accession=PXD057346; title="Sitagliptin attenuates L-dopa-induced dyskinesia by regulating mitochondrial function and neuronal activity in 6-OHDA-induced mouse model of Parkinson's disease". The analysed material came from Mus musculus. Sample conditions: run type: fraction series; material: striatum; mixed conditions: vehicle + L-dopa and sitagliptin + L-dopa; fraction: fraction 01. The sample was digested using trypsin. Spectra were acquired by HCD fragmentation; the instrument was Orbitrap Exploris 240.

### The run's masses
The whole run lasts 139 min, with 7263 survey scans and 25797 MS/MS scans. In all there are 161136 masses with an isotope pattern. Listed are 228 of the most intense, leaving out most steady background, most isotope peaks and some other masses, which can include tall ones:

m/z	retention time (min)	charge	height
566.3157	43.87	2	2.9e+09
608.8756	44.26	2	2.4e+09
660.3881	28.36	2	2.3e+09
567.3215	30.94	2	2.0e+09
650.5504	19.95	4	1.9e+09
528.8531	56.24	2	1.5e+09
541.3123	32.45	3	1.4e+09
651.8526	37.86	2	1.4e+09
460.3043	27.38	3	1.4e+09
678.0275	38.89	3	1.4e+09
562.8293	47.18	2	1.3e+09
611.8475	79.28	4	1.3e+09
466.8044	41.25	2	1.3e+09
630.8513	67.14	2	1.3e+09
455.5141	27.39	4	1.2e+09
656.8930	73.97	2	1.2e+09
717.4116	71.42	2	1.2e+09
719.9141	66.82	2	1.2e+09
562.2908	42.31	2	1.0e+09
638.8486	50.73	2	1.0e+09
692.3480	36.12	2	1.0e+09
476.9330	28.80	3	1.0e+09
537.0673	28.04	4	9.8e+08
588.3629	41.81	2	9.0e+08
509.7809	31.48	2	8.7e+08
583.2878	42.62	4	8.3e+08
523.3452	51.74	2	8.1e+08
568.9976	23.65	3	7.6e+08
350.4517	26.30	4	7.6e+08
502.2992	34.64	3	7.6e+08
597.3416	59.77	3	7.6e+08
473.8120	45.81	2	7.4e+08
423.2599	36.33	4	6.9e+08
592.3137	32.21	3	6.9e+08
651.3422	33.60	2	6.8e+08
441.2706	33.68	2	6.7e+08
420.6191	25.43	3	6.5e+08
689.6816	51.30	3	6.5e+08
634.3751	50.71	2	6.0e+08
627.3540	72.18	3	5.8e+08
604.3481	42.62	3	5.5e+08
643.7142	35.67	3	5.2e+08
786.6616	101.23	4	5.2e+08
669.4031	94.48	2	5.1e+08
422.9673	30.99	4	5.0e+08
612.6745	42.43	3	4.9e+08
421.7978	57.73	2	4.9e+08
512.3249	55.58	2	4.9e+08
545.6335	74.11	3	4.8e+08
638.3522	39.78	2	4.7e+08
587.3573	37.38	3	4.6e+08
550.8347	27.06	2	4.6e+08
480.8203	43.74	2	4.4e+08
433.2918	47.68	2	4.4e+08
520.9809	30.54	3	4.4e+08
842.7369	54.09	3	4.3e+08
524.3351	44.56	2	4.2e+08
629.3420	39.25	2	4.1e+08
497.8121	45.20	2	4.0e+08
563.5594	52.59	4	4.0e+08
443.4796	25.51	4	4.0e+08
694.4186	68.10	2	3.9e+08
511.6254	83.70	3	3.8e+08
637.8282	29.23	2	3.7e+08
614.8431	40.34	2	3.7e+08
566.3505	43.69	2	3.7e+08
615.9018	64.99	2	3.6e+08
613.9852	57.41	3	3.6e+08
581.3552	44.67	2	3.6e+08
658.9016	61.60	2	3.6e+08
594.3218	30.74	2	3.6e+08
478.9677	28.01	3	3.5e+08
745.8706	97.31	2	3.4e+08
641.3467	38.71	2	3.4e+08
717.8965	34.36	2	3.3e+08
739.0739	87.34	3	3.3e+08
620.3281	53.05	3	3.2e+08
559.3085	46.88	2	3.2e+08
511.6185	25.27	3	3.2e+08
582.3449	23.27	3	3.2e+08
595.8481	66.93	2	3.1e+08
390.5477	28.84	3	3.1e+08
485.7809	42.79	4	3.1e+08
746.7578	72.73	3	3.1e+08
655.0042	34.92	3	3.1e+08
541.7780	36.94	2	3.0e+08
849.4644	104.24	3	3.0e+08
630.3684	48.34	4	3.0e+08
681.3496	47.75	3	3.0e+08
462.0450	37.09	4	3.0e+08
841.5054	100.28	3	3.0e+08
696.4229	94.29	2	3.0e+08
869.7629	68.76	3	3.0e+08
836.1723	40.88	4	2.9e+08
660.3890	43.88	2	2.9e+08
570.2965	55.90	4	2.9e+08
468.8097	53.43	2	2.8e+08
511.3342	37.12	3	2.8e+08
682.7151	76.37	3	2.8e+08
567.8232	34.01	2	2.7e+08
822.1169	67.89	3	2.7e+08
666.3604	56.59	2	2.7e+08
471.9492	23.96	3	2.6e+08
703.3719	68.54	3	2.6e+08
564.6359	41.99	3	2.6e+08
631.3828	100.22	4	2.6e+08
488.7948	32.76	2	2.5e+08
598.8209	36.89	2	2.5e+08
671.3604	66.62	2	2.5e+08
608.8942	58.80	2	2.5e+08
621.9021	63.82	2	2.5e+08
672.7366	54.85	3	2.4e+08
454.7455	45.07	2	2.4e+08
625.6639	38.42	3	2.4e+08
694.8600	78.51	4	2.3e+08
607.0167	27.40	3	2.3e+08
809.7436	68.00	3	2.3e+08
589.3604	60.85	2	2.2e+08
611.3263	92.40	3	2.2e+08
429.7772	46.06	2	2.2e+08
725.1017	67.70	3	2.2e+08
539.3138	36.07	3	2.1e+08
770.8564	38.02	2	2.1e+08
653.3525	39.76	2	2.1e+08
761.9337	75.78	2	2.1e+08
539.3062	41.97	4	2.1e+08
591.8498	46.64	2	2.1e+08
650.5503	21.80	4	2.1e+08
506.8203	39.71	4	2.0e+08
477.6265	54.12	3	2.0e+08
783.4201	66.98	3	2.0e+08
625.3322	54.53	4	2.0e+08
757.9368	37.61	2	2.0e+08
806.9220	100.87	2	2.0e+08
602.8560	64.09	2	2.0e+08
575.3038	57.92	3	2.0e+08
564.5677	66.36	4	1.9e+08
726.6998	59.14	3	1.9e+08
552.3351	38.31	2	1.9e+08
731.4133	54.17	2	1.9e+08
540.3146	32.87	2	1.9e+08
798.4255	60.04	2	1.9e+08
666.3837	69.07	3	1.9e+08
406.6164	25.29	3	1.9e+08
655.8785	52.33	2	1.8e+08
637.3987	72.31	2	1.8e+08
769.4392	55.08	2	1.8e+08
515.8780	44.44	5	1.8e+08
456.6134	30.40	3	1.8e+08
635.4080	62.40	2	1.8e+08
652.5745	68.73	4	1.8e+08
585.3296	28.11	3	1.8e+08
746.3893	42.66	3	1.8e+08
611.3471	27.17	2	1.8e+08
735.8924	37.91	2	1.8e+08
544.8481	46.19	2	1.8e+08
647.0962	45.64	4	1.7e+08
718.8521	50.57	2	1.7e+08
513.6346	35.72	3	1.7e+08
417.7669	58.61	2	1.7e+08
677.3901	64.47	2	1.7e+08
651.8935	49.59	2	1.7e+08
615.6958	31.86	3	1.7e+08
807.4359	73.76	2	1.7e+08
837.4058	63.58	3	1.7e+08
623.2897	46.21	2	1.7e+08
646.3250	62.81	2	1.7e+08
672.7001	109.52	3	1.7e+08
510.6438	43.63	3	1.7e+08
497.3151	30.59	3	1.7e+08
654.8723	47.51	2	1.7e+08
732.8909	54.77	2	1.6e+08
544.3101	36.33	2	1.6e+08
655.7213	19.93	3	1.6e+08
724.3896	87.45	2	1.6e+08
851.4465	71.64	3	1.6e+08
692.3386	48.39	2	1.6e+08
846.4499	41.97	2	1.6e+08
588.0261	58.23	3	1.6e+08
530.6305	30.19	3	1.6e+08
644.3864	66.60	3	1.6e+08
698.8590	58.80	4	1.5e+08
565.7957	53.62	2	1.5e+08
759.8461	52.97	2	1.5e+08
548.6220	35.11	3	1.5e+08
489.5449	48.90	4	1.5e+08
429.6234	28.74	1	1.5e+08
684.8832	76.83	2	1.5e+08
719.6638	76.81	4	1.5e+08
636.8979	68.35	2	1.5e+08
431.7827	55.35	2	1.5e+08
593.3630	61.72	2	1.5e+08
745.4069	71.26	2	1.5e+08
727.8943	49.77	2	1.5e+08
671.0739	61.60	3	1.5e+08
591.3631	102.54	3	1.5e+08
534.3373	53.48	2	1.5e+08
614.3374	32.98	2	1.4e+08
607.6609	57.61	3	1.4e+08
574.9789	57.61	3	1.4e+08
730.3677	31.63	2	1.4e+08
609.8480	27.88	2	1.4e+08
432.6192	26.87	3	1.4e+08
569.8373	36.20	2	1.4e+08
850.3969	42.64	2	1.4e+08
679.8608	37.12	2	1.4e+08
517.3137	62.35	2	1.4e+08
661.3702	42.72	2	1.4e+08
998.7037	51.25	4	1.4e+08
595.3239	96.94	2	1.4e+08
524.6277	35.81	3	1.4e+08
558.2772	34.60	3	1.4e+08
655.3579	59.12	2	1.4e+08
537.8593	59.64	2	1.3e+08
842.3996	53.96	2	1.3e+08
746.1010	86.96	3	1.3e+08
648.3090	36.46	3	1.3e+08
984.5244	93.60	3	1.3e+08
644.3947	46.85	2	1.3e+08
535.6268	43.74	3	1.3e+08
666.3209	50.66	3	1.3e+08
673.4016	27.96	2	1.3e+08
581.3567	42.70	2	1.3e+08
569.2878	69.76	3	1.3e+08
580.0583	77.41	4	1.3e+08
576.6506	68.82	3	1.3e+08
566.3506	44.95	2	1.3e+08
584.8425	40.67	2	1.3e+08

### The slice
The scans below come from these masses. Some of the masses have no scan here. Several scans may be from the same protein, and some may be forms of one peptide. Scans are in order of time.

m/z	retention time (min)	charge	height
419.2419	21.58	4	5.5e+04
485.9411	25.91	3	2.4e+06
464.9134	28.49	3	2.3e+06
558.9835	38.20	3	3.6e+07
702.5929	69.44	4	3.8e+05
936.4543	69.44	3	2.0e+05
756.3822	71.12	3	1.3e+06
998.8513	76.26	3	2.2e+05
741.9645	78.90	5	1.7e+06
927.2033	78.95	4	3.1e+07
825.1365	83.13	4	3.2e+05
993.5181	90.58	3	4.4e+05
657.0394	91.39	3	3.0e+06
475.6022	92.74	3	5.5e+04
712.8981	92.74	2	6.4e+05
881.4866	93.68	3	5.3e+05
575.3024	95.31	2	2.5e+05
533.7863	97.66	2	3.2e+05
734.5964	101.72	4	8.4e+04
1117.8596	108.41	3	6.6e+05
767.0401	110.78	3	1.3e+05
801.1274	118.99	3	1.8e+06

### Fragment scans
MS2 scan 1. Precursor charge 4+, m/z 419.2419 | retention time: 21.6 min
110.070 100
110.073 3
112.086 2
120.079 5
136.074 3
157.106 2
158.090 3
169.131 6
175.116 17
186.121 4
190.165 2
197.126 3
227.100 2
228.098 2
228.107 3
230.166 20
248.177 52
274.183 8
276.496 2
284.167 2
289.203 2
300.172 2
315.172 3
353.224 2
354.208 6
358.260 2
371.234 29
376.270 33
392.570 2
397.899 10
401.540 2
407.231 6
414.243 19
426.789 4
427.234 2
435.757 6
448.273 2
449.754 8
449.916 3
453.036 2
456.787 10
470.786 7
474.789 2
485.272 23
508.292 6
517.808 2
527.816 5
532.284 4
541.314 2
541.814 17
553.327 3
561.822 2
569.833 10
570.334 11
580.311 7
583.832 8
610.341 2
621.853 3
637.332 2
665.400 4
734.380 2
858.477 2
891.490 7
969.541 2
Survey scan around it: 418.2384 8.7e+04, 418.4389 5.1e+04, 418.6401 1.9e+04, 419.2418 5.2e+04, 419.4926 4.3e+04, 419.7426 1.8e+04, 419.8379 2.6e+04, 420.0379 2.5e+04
Interpreted peaks:
  110.070 imm. H
  112.086 imm. R-NH3
  157.106 y1-H2O
  158.090 y1-NH3
  169.131 internal-VP-CO
  175.116 y1
  186.121 y3^2
  197.126 internal-VP
  227.100 internal-PE
  230.166 whole tag
  274.183 y2
  353.224 y3-H2O
  354.208 y3-NH3
  371.234 y3
  414.243 b6^2
  470.786 b7^2
  508.292 y4
  583.832 b9^2
  637.332 y5
  734.380 y6
Suggested sequence: (+229.16)-RGTVPSLPEHPVR - 0.99
Protein: Calmodulin-regulated spectrin-associated protein 3 (Camsap3, Q80VC9)

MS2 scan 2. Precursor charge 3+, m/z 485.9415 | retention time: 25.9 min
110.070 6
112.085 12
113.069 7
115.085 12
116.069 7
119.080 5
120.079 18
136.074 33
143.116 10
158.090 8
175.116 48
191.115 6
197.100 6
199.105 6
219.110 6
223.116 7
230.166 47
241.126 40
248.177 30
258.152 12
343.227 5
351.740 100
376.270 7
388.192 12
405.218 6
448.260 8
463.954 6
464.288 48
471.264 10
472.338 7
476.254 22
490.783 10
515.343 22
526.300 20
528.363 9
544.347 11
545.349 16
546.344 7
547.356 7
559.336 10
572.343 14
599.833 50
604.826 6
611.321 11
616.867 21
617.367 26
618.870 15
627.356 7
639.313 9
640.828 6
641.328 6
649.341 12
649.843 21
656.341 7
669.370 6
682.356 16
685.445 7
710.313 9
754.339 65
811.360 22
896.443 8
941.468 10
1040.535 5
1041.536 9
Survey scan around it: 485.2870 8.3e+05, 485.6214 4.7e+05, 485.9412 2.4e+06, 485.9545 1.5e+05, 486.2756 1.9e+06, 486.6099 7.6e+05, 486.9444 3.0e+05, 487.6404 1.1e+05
Interpreted peaks:
  112.085 imm. R-NH3
  120.079 imm. F
  136.074 imm. Y
  158.090 y1-NH3
  175.116 y1
  191.115 internal-FA-CO
  219.110 internal-FA
  230.166 whole tag
  241.126 b2-NH3
  258.152 b2
  343.227 y4-NH3^2
  351.740 y4^2
  388.192 b3-NH3
  405.218 b3
  448.260 a4
  476.254 b4
  490.783 y6^2
  515.343 y2-NH3
  526.300 y7^2
  528.363 internal-GLK(+229.16)
  599.833 y8^2
  611.321 a5
  639.313 b5
  669.370 y9-NH3^2
  685.445 y4-NH3
  754.339 b6
  811.360 b7
Suggested sequence: TRFAYDGLK(+229.16)R - 0.99
Protein: NADH-ubiquinone oxidoreductase 75 kDa subunit, mitochondrial (Ndufs1, Q91VD9)

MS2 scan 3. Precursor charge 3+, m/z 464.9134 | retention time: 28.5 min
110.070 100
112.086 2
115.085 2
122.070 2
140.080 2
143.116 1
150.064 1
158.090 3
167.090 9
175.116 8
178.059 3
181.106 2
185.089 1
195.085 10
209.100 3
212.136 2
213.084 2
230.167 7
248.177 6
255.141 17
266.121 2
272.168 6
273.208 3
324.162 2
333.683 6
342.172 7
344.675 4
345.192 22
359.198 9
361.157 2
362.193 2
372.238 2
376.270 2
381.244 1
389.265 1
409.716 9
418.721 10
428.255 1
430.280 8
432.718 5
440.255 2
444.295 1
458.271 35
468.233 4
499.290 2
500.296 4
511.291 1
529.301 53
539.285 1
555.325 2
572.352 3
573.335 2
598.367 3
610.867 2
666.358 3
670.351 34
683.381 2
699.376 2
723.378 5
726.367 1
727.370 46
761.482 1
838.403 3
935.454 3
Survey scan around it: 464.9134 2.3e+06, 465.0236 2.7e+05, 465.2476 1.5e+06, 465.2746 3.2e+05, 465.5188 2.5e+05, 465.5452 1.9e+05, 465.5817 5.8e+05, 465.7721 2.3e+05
Interpreted peaks:
  110.070 imm. H
  112.086 imm. R-NH3
  158.090 y1-NH3
  167.090 internal-GH-CO
  175.116 y1
  181.106 internal-HA-CO
  185.089 internal-SP
  195.085 internal-GH
  209.100 internal-HA
  213.084 internal-PD
  230.167 whole tag
  255.141 y2-NH3
  266.121 internal-GHA
  272.168 y2
  333.683 y6^2
  342.172 y3-NH3
  345.192 b1
  359.198 y3
  362.193 y7^2
  430.280 a2
  432.718 b6^2
  440.255 y4-H2O
  458.271 b2
  468.233 y9^2
  511.291 y5-H2O
  529.301 y5
  555.325 b3
  666.358 y6
  670.351 b4
  699.376 a5
  723.378 y7
  727.370 b5
  838.403 y8
  935.454 y9
Suggested sequence: (+229.16)-DLPDGHAVSPR - 0.99
Protein: Calmodulin-regulated spectrin-associated protein 3 (Camsap3, Q80VC9)

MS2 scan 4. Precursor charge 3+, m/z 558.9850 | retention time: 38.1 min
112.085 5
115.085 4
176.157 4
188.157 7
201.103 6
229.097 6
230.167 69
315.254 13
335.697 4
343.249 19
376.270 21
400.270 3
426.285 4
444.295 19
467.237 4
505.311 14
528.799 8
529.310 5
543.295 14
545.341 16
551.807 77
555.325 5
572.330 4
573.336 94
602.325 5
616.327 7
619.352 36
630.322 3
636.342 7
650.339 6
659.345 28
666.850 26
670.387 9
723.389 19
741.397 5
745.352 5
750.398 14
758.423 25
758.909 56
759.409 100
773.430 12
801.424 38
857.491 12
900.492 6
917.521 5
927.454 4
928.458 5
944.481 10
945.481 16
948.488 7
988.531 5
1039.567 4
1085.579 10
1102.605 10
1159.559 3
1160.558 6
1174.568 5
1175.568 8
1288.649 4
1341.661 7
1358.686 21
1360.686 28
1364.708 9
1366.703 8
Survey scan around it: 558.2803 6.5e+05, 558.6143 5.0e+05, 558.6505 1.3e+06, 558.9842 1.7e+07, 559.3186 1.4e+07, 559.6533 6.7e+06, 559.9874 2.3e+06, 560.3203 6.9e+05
Interpreted peaks:
  112.085 imm. R-NH3
  201.103 internal-PM-CO
  229.097 internal-PM
  230.167 whole tag
  315.254 a1
  343.249 b1
  376.270 y1
  426.285 b2-H2O
  444.295 b2
  505.311 y2
  528.799 b7^2
  543.295 y7-NH3^2
  545.341 a3
  551.807 y7^2
  555.325 b3-H2O
  573.336 b3
  602.325 y3-NH3
  616.327 y8^2
  619.352 y3
  650.339 b9^2
  666.850 y9^2
  670.387 b4
  758.423 y4-NH3
  773.430 a5
  801.424 b5
  857.491 y5-NH3
  900.492 b6
  988.531 y6-NH3
  1039.567 b7-NH3
  1085.579 y7-NH3
  1102.605 y7
Suggested sequence: (+229.16)-LTEPMVRNEK(+229.16) - 0.99
Protein: NADH-ubiquinone oxidoreductase 75 kDa subunit, mitochondrial (Ndufs1, Q91VD9)

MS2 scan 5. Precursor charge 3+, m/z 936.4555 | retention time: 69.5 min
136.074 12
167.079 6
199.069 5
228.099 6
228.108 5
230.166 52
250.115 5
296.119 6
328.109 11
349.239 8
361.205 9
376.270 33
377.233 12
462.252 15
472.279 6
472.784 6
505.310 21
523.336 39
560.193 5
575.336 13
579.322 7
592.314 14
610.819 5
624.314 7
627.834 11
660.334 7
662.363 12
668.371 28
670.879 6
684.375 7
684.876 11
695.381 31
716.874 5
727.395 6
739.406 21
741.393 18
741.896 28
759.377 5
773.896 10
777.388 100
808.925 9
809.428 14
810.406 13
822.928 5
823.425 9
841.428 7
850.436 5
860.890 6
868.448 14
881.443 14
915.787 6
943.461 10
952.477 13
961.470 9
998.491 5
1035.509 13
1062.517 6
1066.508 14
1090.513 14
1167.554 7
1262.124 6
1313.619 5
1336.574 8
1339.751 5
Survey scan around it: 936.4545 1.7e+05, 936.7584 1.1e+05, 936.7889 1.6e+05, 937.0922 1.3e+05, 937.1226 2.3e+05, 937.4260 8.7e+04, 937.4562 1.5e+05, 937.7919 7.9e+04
Interpreted peaks:
  136.074 imm. Y
  230.166 whole tag
  349.239 a1
  376.270 y1
  377.233 b1
  523.336 y2
  624.314 b8^2
  695.381 y4
  727.395 b4-NH3
  810.406 y5
  881.443 y6
  952.477 y7
  1035.509 y8-CH4SO
Suggested sequence: (+229.16)-FPNRLNM(+15.99)EAINYM(+15.99)AADGDFK(+229.16) - 0.90
Protein: Galectin-1 (Lgals1, P16045)

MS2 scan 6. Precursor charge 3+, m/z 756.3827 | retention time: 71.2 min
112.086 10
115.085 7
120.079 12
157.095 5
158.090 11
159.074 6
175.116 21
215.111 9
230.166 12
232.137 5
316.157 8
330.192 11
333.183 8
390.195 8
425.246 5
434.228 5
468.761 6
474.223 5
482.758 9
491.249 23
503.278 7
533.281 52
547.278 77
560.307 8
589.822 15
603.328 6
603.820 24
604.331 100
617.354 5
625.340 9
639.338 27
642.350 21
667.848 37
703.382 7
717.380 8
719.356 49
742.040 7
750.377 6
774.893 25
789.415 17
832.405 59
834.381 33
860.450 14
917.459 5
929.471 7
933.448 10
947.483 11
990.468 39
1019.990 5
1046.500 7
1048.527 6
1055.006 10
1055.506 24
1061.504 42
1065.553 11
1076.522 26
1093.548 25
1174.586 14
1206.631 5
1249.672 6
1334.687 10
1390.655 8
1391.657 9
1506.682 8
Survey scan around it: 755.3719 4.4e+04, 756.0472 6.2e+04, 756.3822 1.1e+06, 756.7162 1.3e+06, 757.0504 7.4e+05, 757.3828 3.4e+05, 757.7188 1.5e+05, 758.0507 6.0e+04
Interpreted peaks:
  112.086 imm. R-NH3
  120.079 imm. F
  157.095 internal-GV
  158.090 y1-NH3
  159.074 internal-AS
  175.116 y1
  215.111 y2-NH3
  230.166 whole tag
  232.137 y2
  316.157 y3-NH3
  330.192 b3^2
  333.183 y3
  390.195 b1
  434.228 y4
  474.223 y5-NH3
  482.758 b6^2
  491.249 y5
  503.278 b2
  547.278 b7^2
  603.820 b8^2
  604.331 y6
  639.338 b9^2
  642.350 b3-NH3
  667.848 b10^2
  717.380 b11^2
  719.356 y7
  750.377 precursor-H2O^3
  774.893 b12^2
  789.415 b4-NH3
  832.405 b13^2
  834.381 y8
  860.450 b5-NH3
  917.459 b15^2
  933.448 y9
  947.483 b6-NH3
  990.468 y10
  1061.504 y11
  1065.553 a7
  1076.522 b7-NH3
  1093.548 b7
  1174.586 y12
  1206.631 b8
  1334.687 b10
  1390.655 y14
  1391.657 y14 M+1
Suggested sequence: (+229.16)-C(+57.02)IRFASEIAGVDDLGTTGR - 0.99
Protein: NADH-ubiquinone oxidoreductase 75 kDa subunit, mitochondrial (Ndufs1, Q91VD9)

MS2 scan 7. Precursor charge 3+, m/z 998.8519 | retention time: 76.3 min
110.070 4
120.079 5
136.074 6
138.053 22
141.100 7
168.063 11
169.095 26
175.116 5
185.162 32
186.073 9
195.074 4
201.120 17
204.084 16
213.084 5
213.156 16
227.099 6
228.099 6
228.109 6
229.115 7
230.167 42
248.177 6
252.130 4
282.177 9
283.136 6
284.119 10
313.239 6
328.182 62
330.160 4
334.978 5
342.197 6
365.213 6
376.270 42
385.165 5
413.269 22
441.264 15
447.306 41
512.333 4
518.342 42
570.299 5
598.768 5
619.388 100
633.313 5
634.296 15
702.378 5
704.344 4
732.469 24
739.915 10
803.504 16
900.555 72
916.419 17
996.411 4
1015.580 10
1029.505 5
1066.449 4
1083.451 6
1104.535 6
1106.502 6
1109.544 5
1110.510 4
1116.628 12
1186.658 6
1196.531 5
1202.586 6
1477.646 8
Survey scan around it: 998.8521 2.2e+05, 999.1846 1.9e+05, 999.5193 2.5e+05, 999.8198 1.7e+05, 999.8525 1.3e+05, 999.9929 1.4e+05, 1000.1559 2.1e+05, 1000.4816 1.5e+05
Interpreted peaks:
  141.100 internal-PA-CO
  169.095 internal-PA
  185.162 a2
  201.120 internal-SL
  213.084 internal-DP
  213.156 b2
  229.115 internal-DI
  230.167 whole tag
  282.177 internal-PAI
  284.119 internal-DPA
  328.182 b3
  330.160 internal-ESL
  342.197 internal-DII
  376.270 y1
  385.165 internal-TDPA
  413.269 a4
  441.264 b4
  447.306 y2
  518.342 y3
  619.388 y4
  633.313 internal-C(+57.02)DK(+229.16)
  732.469 y5
  803.504 y6
  900.555 y7
  1015.580 y8
  1116.628 y9
  1186.658 b8
Suggested sequence: LVDIIC(+57.02)DK(+229.16)M(+15.99)SESLETDPAITAAK(+229.16) - 0.99
Protein: Ras-related protein Rab-3C (Rab3c, P62823)

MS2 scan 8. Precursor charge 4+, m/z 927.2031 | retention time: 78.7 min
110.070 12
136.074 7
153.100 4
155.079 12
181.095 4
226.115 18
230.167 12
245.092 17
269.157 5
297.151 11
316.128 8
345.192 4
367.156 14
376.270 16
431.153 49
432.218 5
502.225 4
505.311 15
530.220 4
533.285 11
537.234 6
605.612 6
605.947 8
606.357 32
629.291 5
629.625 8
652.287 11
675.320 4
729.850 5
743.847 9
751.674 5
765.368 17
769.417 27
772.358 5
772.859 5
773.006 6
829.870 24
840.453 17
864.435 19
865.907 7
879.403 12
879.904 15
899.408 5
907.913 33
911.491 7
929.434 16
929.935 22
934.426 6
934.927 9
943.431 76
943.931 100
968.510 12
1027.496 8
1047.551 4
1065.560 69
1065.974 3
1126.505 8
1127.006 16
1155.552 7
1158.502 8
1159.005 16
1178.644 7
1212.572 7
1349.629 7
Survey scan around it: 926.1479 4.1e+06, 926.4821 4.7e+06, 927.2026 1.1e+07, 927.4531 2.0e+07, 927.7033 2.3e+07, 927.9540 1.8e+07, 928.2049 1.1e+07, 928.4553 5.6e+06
Interpreted peaks:
  110.070 imm. H
  136.074 imm. Y
  155.079 internal-PG
  226.115 internal-GAP
  230.167 whole tag
  245.092 internal-PM(+15.99)
  297.151 internal-PGAA
  316.128 internal-APM(+15.99)
  345.192 b1
  376.270 y1
  431.153 internal-PM(+15.99)AD
  505.311 y2
  530.220 internal-PM(+15.99)ADV
  533.285 y8^2
  605.612 b14^3
  605.947 b14^3 M+1
  606.357 y3
  629.291 b15^3
  629.625 b15^3 M+1
  652.287 b3
  675.320 b9^2
  743.847 b10^2
  765.368 b4
  769.417 y4
  772.358 b11^2
  772.859 b11^2 M+1
  829.870 b12^2
  840.453 y5
  864.435 b5
  879.403 b13^2
  879.904 b13^2 M+1
  899.408 b14-NH3^2
  907.913 b14^2
  911.491 y6
  934.426 b15-H2O^2
  934.927 b15-NH3^2
  943.431 b15^2
  943.931 b15^2 M+1
  968.510 y7
  1027.496 b6
  1047.551 y8-H2O
  1065.560 y8
  1155.552 b7
  1158.502 b19^2
  1159.005 b19^2 M+1
  1178.644 y9
  1212.572 b8
  1349.629 b9
Suggested sequence: (+229.16)-DC(+57.02)FIVYQGHHGDVGAPM(+15.99)ADVILPGAAYTEK(+229.16) - 0.99
Protein: NADH-ubiquinone oxidoreductase 75 kDa subunit, mitochondrial (Ndufs1, Q91VD9)

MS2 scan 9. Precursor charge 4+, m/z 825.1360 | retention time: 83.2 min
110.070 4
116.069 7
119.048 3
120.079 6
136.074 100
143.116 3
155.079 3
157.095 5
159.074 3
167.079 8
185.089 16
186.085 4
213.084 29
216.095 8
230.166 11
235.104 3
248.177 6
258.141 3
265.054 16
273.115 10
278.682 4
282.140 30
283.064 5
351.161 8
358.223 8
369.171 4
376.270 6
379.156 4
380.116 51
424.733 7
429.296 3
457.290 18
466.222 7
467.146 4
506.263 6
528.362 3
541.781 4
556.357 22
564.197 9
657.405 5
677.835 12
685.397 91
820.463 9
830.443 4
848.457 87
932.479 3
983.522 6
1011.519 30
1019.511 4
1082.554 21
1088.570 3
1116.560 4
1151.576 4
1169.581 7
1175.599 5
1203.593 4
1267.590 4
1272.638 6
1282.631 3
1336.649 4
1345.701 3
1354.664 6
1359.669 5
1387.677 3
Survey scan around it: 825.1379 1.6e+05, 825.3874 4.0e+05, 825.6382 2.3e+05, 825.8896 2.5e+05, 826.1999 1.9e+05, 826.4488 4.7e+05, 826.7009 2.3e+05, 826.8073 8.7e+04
Interpreted peaks:
  116.069 y1
  136.074 imm. Y
  155.079 internal-PG
  159.074 internal-AS
  185.089 y2-H3PO4
  186.085 internal-QG
  216.095 internal-SQ
  230.166 whole tag
  235.104 internal-YA
  258.141 internal-GIS
  265.054 y2-H2O
  273.115 internal-SQG
  282.140 y3-H3PO4
  283.064 y2
  358.223 b1
  369.171 y4-H3PO4
  380.116 y3
  429.296 a2
  457.290 b2
  466.222 y5-H3PO4
  467.146 y4
  528.362 a3
  556.357 b3
  564.197 y5
  657.405 a4
  685.397 b4
  820.463 a5
  830.443 b5-H2O
  848.457 b5
  983.522 a6
  1011.519 b6
  1082.554 b7
  1151.576 b8-H2O
  1169.581 b8
  1336.649 b10-H2O
  1354.664 b10
Suggested sequence: (+229.16)-QVVEYYASQGISPGAPRPSTPAM(+15.99)TPSPS(+79.97)P - 0.60; alternatively (+229.16)-QVVEYYASQGISP(+15.99)GAPRPSTPAMTPSPS(+79.97)P - 0.25
Too few site-determining ions to place the modification firmly.
Protein: Copine-6 (Cpne6, Q9Z140)

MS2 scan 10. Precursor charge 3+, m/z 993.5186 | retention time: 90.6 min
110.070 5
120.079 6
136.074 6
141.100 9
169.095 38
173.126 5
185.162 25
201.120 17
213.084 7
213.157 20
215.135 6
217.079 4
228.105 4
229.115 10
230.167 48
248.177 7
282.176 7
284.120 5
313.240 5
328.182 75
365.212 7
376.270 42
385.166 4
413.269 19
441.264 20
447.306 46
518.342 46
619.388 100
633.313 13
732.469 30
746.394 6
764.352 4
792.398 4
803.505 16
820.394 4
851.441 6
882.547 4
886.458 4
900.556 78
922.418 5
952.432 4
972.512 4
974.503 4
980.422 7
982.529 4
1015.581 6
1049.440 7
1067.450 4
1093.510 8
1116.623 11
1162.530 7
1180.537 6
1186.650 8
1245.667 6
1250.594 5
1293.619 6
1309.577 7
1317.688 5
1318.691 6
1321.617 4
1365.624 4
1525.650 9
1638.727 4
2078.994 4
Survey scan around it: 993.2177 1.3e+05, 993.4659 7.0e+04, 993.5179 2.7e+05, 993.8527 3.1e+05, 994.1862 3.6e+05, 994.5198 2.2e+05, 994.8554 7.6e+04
Against scan 7, this peptide measures about 16.00 Da lighter. Recurring here: scan 7's y2, y3, y4, y5, y6, y7, y8 and y9.
Interpreted peaks:
  141.100 internal-PA-CO
  169.095 internal-PA
  173.126 internal-SL-CO
  185.162 a2
  201.120 internal-SL
  213.084 internal-DP
  213.157 b2
  215.135 internal-IT
  217.079 internal-SE
  229.115 internal-DI
  230.167 whole tag
  282.176 internal-PAI
  284.120 internal-DPA
  328.182 b3
  376.270 y1
  385.166 internal-TDPA
  413.269 a4
  441.264 b4
  447.306 y2
  518.342 y3
  619.388 y4
  633.313 internal-C(+57.02)DK(+229.16)
  732.469 y5
  746.394 internal-IC(+57.02)DK(+229.16)
  764.352 internal-C(+57.02)DK(+229.16)M
  803.505 y6
  882.547 y7-H2O
  900.556 y7
  1015.581 y8
  1116.623 y9
  1186.650 b8
  1245.667 y10
  1293.619 b22-NH3^2
  1317.688 b9
  1318.691 b9 M+1
  2078.994 b16
Suggested sequence: LVDIIC(+57.02)DK(+229.16)MSESLETDPAITAAK(+229.16) - 0.99
Protein: Ras-related protein Rab-3C (Rab3c, P62823)

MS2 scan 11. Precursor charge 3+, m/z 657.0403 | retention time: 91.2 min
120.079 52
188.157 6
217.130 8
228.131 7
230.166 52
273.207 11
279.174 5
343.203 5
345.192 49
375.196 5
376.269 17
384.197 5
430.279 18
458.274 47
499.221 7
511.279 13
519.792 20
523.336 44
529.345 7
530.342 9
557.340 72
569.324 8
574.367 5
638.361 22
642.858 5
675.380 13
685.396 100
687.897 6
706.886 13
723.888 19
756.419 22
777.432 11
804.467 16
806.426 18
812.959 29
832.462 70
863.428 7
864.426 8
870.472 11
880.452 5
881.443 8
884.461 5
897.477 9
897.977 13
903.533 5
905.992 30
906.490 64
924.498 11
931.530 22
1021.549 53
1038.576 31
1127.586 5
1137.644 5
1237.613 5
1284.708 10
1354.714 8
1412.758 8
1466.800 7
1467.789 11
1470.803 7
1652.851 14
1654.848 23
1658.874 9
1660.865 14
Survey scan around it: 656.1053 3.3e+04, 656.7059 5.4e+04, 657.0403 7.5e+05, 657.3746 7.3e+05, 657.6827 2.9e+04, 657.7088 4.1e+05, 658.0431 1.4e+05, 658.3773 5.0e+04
Interpreted peaks:
  120.079 imm. F
  228.131 internal-VQ
  230.166 whole tag
  345.192 b1
  375.196 internal-VQF
  376.269 y1
  430.279 a2
  458.274 b2
  511.279 y6-NH3^2
  519.792 y6^2
  523.336 y2
  529.345 a3
  557.340 b3
  569.324 y7^2
  638.361 y3
  642.858 y8^2
  685.396 b4
  706.886 y9^2
  723.888 b10^2
  756.419 y10^2
  777.432 y4-NH3
  804.467 a5
  812.959 y11^2
  832.462 b5
  903.533 a6
  924.498 y5-NH3
  931.530 b6
  1021.549 y6-NH3
  1038.576 y6
  1137.644 y7
  1284.708 y8
  1412.758 y9
Suggested sequence: (+229.16)-DIVQFVPFRDFK(+229.16) - 0.99
Protein: Copine-6 (Cpne6, Q9Z140)

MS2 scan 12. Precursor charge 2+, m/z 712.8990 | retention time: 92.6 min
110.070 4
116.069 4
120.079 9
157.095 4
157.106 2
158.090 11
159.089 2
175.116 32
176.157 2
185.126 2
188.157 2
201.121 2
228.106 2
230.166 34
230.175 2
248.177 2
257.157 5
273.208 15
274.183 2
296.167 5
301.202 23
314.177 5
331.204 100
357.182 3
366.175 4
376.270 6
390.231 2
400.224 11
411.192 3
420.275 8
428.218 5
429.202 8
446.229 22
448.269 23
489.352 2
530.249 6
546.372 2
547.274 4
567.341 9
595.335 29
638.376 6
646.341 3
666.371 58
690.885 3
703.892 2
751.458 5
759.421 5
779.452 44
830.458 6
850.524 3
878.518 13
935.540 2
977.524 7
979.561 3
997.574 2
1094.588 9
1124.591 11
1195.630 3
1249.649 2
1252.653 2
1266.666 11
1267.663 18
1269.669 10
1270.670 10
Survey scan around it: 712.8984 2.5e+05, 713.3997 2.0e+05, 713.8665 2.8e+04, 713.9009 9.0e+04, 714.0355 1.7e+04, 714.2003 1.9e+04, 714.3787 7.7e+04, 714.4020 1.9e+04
Interpreted peaks:
  120.079 imm. F
  157.095 internal-GV
  157.106 y1-H2O
  158.090 y1-NH3
  175.116 y1
  185.126 internal-AL
  201.121 internal-VT
  230.166 whole tag
  257.157 y2-NH3
  273.208 a1
  274.183 y2
  301.202 b1
  314.177 y3-NH3
  331.204 y3
  366.175 internal-FFA
  420.275 a2
  428.218 y4-H2O
  429.202 y4-NH3
  446.229 y4
  448.269 b2
  530.249 y5-NH3
  547.274 y5
  567.341 a3
  595.335 b3
  638.376 a4
  646.341 y6
  666.371 b4
  703.892 precursor-H2O^2
  751.458 a5
  759.421 y7
  779.452 b5
  830.458 y8
  850.524 a6
  878.518 b6
  977.524 y9
  979.561 b7
  1094.588 b8
  1124.591 y10
Suggested sequence: (+229.16)-AFFALVTN(+0.98)GVR - 0.99
Protein: 5'-AMP-activated protein kinase subunit gamma-1 (Prkag1, O54950)

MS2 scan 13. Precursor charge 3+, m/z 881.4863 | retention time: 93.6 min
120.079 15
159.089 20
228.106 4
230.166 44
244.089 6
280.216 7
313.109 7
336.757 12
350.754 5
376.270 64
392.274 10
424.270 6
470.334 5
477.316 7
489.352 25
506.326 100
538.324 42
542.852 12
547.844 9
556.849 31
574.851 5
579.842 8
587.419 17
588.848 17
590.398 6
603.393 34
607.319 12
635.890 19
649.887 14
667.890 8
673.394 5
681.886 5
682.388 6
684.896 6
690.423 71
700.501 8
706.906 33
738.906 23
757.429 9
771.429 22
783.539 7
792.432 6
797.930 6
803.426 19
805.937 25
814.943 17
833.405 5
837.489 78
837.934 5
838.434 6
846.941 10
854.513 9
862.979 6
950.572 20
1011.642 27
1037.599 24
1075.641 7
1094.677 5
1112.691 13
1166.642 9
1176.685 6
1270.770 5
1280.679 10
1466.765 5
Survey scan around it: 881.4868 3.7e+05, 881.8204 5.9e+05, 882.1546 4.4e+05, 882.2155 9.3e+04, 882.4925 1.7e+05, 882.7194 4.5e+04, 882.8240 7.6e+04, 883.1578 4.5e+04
Interpreted peaks:
  120.079 imm. F
  159.089 imm. W
  230.166 whole tag
  244.089 internal-NE
  350.754 b2^2
  376.270 y1
  424.270 b3^2
  489.352 y2
  538.324 b5^2
  579.842 b6-H2O^2
  587.419 b1
  588.848 b6^2
  603.393 y3
  673.394 y4-NH3
  681.886 b7^2
  682.388 b7^2 M+1
  690.423 y4
  700.501 b2
  738.906 b8^2
  783.539 b3-CH4SO
  803.426 b9^2
  833.405 y12-NH3^2
  837.489 y5
  837.934 b10-H2O^2
  838.434 b10-NH3^2
  846.941 b10^2
  950.572 y6
  1011.642 b5-CH4SO
  1037.599 y7
  1075.641 b5
  1112.691 b6-CH4SO
  1166.642 y8
  1176.685 b6
  1280.679 y9
  1466.765 y10
Suggested sequence: (+229.16)-K(+229.16)LM(+15.99)LDTWNESIFSNIK(+229.16) - 0.99
Protein: Cullin-5 (Cul5, Q9D5V5)

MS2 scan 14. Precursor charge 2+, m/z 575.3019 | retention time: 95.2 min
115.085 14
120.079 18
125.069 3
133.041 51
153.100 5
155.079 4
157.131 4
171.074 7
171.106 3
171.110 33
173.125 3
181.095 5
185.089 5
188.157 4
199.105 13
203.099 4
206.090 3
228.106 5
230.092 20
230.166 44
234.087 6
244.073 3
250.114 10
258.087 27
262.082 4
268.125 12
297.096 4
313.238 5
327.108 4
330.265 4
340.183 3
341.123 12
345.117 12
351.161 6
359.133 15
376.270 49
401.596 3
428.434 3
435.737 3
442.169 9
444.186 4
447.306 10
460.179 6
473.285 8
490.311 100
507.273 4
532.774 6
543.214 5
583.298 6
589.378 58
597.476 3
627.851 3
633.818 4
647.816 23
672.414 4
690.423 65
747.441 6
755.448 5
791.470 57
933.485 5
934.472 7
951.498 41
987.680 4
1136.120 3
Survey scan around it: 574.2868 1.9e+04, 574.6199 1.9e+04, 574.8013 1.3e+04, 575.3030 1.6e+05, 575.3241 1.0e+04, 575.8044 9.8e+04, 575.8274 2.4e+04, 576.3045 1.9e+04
Interpreted peaks: -
Suggested sequence: no confident match

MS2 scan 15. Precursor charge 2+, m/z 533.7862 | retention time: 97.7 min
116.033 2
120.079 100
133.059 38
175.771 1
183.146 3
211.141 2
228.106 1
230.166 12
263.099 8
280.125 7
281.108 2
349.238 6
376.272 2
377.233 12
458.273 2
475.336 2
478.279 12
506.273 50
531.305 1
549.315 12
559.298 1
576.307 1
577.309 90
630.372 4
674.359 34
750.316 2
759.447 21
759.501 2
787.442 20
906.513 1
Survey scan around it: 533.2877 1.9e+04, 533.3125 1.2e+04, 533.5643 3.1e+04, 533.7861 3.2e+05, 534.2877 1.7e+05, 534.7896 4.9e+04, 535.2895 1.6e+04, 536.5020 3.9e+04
Interpreted peaks:
  116.033 y1-NH3
  120.079 imm. F
  133.059 y1
  183.146 internal-PL-CO
  211.141 internal-PL
  230.166 whole tag
  263.099 y2-NH3
  280.125 y2
  349.238 a1
  377.233 b1
  478.279 a2
  506.273 b2
  549.315 a3
  559.298 b3-H2O
  577.309 b3
  674.359 b4
  759.447 a5
  787.442 b5
Suggested sequence: (+229.16)-FEAPLFN - 0.99
Protein: NADH-ubiquinone oxidoreductase 75 kDa subunit, mitochondrial (Ndufs1, Q91VD9)

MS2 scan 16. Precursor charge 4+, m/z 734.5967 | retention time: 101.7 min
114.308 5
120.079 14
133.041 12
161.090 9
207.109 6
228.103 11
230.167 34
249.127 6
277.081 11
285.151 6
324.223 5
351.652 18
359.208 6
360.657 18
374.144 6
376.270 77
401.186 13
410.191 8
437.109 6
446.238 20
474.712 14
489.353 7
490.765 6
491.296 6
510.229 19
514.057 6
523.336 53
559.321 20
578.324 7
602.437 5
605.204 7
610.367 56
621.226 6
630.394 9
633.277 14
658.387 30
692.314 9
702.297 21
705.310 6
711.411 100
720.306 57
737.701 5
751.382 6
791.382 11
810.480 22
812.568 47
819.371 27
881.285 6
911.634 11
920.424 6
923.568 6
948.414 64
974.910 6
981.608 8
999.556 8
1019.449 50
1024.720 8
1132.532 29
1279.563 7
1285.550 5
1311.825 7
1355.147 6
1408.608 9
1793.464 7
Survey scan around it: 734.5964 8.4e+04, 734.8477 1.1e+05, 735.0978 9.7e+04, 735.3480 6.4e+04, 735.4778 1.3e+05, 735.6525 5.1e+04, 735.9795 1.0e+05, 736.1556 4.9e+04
Interpreted peaks:
  120.079 imm. F
  133.041 imm. C(cam)
  230.167 whole tag
  277.081 internal-M(+15.99)E
  285.151 internal-VNA
  359.208 b1
  374.144 internal-C(+57.02)VN
  376.270 y1
  437.109 internal-M(+15.99)EC(+57.02)
  523.336 y2
  610.367 y3
  633.277 b3
  692.314 a4
  702.297 b4-H2O
  711.411 y4
  720.306 b4
  791.382 a5
  810.480 y5
  819.371 b5
  920.424 a6
  923.568 y6
  948.414 b6
  1019.449 b7
  1132.532 b8
  1279.563 b9
  1408.608 b10
Suggested sequence: (+229.16)-EC(+57.02)NSVEALM(+15.99)EC(+57.02)C(+57.02)VNALVTSFK(+229.16) - 0.99
Protein: Cullin-5 (Cul5, Q9D5V5)
Apparently also in the isolation window: (+229.16)-TDLVPLLLK(+229.16) (2+, m/z 735.48): b2 446.238, y2 489.353, b3 559.321, y3 602.437, b4 658.387, y5 812.568, y6 911.634, b7 981.608, y7 1024.720

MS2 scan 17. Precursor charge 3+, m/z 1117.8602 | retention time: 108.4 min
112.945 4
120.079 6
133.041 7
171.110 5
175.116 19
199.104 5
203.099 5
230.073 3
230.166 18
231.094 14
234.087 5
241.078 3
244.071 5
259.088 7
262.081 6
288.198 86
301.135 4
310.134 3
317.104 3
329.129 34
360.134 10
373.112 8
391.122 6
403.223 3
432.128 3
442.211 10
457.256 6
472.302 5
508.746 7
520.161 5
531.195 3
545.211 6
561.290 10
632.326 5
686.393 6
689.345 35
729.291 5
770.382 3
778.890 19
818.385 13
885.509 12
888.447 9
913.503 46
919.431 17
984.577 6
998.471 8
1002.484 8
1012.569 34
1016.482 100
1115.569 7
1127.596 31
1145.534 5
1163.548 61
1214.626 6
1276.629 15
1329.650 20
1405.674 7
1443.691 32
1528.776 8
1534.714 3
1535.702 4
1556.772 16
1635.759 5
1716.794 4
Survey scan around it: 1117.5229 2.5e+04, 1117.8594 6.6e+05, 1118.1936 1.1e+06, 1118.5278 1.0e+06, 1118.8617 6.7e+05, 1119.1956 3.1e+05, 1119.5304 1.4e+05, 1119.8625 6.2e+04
Interpreted peaks:
  120.079 imm. F
  133.041 imm. C(cam)
  171.110 internal-PT-CO
  175.116 y1
  199.104 internal-PT
  203.099 internal-TE-CO
  230.073 internal-DN
  230.166 whole tag
  231.094 internal-TE
  234.087 internal-C(+57.02)T-CO
  241.078 internal-EE-H2O
  244.071 internal-C(+57.02)T-H2O
  259.088 internal-EE
  262.081 internal-C(+57.02)T
  288.198 y2
  317.104 internal-SDN
  360.134 internal-TEE
  373.112 internal-C(+57.02)TE-H2O
  391.122 internal-C(+57.02)TE
  403.223 y3
  432.128 internal-DSDN
  457.256 b5^2
  508.746 y10^2
  520.161 internal-C(+57.02)TEE
  561.290 y5
  632.326 y6
  689.345 y7
  770.382 b11-NH3^2
  778.890 b11^2
  818.385 y8
  885.509 a5
  913.503 b5
  919.431 y9
  984.577 a6
  998.471 y10-H2O
  1012.569 b6
  1016.482 y10
  1127.596 b7
  1145.534 y11-H2O
  1163.548 y11
  1214.626 b8
  1276.629 y12
  1329.650 b9
  1405.674 y13
  1443.691 b10
  1528.776 a11
  1534.714 y14
  1556.772 b11
  1635.759 y15
  1716.794 b12
Suggested sequence: (+229.16)-DLLNK(+100.02)VDSDNLC(+57.02)TEEIFPTEGAGTDLR - 0.90
Protein: NADH-ubiquinone oxidoreductase 75 kDa subunit, mitochondrial (Ndufs1, Q91VD9)

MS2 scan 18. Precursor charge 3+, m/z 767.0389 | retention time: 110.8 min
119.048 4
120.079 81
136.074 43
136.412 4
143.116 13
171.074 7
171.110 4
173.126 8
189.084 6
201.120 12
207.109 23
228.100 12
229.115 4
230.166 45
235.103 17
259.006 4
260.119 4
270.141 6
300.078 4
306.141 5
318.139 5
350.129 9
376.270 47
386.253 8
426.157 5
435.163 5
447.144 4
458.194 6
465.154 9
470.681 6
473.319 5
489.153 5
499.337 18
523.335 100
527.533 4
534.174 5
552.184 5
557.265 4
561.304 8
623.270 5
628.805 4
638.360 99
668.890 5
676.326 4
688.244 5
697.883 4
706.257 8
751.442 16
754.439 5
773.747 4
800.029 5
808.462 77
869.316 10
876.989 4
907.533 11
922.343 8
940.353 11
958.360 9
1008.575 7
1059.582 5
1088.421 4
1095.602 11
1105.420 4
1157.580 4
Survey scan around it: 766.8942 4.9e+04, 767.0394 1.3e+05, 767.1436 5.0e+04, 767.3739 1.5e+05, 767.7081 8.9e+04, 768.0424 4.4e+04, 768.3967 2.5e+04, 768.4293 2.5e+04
Interpreted peaks:
  120.079 imm. F
  136.074 imm. Y
  143.116 internal-GI-CO
  171.074 internal-TS-H2O
  171.110 internal-GI
  173.126 internal-TV-CO
  189.084 internal-TS
  201.120 internal-TV
  207.109 a2
  229.115 internal-ID
  230.166 whole tag
  235.103 b2
  260.119 internal-TSA
  306.141 internal-SAF
  350.129 b3
  376.270 y1
  447.144 b4-H2O
  465.154 b4
  523.335 y2
  534.174 b5-H2O
  552.184 b5
  638.360 y3
  697.883 y11-H2O^2
  751.442 y4
  808.462 y5
  869.316 b8-H2O
  907.533 y6
  940.353 b9-H2O
  958.360 b9
  1008.575 y7
  1095.602 y8
  1105.420 b10
Suggested sequence: YADDSFTSAFVSTVGIDFK(+229.16) - 0.99
Protein: Ras-related protein Rab-3C (Rab3c, P62823)

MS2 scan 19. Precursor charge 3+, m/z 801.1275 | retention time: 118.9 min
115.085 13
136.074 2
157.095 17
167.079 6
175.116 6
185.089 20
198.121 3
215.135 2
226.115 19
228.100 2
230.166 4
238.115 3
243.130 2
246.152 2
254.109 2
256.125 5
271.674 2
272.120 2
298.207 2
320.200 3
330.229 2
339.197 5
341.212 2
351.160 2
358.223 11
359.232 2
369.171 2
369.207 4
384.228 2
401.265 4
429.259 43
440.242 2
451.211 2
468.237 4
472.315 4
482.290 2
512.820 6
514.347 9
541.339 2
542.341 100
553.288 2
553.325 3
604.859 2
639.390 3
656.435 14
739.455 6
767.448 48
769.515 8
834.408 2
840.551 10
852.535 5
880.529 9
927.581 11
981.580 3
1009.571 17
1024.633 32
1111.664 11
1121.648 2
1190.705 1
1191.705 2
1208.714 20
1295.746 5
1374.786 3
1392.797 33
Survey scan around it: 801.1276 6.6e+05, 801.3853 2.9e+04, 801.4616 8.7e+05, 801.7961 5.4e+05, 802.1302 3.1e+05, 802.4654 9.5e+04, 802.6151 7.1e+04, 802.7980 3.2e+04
Interpreted peaks:
  157.095 internal-PS-CO
  167.079 internal-PS-H2O
  175.116 y1
  185.089 internal-PS
  198.121 internal-PQ-CO
  215.135 internal-LE-CO
  226.115 internal-PQ
  230.166 whole tag
  238.115 internal-PSA-H2O
  243.130 internal-LE
  246.152 y2
  254.109 internal-SPS-H2O
  256.125 internal-PSA
  272.120 internal-SPS
  298.207 internal-ALL
  330.229 a1
  339.197 internal-LPQ
  358.223 b1
  359.232 y3
  369.171 internal-PSPS
  369.207 internal-PSAL
  401.265 a2
  429.259 b2
  468.237 internal-PQLE
  472.315 y4
  482.290 internal-PSALL
  512.820 y10^2
  514.347 a3
  542.341 b3
  553.288 internal-PSPSAL
  553.325 internal-PSALLA
  604.859 y12^2
  639.390 b4
  656.435 y6
  739.455 a5
  767.448 b5
  769.515 y7
  840.551 y8
  852.535 a6
  880.529 b6
  927.581 y9
  981.580 a7
  1009.571 b7
  1024.633 y10
  1111.664 y11
  1190.705 y12-H2O
  1191.705 y12-H2O M+1
  1208.714 y12
  1295.746 y13
  1374.786 y14-H2O
  1392.797 y14
Suggested sequence: (+229.16)-QALPQLEPSPSPSALLALLAR - 0.99
Protein: Calmodulin-regulated spectrin-associated protein 3 (Camsap3, Q80VC9)

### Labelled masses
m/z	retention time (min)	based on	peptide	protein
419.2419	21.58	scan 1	(+229.16)-RGTVPSLPEHPVR	Camsap3
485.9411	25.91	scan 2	TRFAYDGLK(+229.16)R	Ndufs1
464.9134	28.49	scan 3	(+229.16)-DLPDGHAVSPR	Camsap3
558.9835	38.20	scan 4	(+229.16)-LTEPMVRNEK(+229.16)	Ndufs1
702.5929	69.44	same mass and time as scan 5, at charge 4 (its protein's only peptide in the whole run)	(+229.16)-FPNRLNM(+15.99)EAINYM(+15.99)AADGDFK(+229.16)	Lgals1 (rests on one peptide)
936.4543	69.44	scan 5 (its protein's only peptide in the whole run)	(+229.16)-FPNRLNM(+15.99)EAINYM(+15.99)AADGDFK(+229.16)	Lgals1 (rests on one peptide)
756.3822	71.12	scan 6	(+229.16)-C(+57.02)IRFASEIAGVDDLGTTGR	Ndufs1
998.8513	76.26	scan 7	LVDIIC(+57.02)DK(+229.16)M(+15.99)SESLETDPAITAAK(+229.16)	Rab3c
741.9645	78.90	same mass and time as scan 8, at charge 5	(+229.16)-DC(+57.02)FIVYQGHHGDVGAPM(+15.99)ADVILPGAAYTEK(+229.16)	Ndufs1
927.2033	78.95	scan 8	(+229.16)-DC(+57.02)FIVYQGHHGDVGAPM(+15.99)ADVILPGAAYTEK(+229.16)	Ndufs1
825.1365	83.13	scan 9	(+229.16)-QVVEYYASQGISPGAPRPSTPAM(+15.99)TPSPS(+79.97)P (site uncertain)	Cpne6
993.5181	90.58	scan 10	LVDIIC(+57.02)DK(+229.16)MSESLETDPAITAAK(+229.16)	Rab3c
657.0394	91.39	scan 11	(+229.16)-DIVQFVPFRDFK(+229.16)	Cpne6
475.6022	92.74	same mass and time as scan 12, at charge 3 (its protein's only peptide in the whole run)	(+229.16)-AFFALVTN(+0.98)GVR	Prkag1 (rests on one peptide)
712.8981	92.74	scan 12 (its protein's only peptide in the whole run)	(+229.16)-AFFALVTN(+0.98)GVR	Prkag1 (rests on one peptide)
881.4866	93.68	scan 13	(+229.16)-K(+229.16)LM(+15.99)LDTWNESIFSNIK(+229.16)	Cul5
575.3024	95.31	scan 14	unknown	-
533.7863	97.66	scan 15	(+229.16)-FEAPLFN	Ndufs1
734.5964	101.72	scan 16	(+229.16)-EC(+57.02)NSVEALM(+15.99)EC(+57.02)C(+57.02)VNALVTSFK(+229.16)	Cul5
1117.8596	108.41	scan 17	(+229.16)-DLLNK(+100.02)VDSDNLC(+57.02)TEEIFPTEGAGTDLR	Ndufs1
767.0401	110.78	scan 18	YADDSFTSAFVSTVGIDFK(+229.16)	Rab3c
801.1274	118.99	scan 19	(+229.16)-QALPQLEPSPSPSALLALLAR	Camsap3

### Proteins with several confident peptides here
- Scans 1, 3 and 19: 3 peptides of Calmodulin-regulated spectrin-associated protein 3 (Camsap3, Q80VC9). These scans cover residues 90-123 and 326-336 of its 1252 residues.
- Scans 2, 4, 6, 8, 15 and 17: 6 peptides of NADH-ubiquinone oxidoreductase 75 kDa subunit, mitochondrial (Ndufs1, Q91VD9). These scans cover residues 182-200, 290-299, 302-311, 356-382, 409-415 and 563-592 of its 727 residues.
- Scans 7, 10 and 18: 2 peptides of Ras-related protein Rab-3C (Rab3c, P62823). These scans cover residues 50-68 and 187-209 of its 227 residues.
- Scans 9 and 11: 2 peptides of Copine-6 (Cpne6, Q9Z140). These scans cover residues 500-511 and 529-557 of its 557 residues.
- Scans 13 and 16: 2 peptides of Cullin-5 (Cul5, Q9D5V5). These scans cover residues 137-152 and 254-274 of its 780 residues.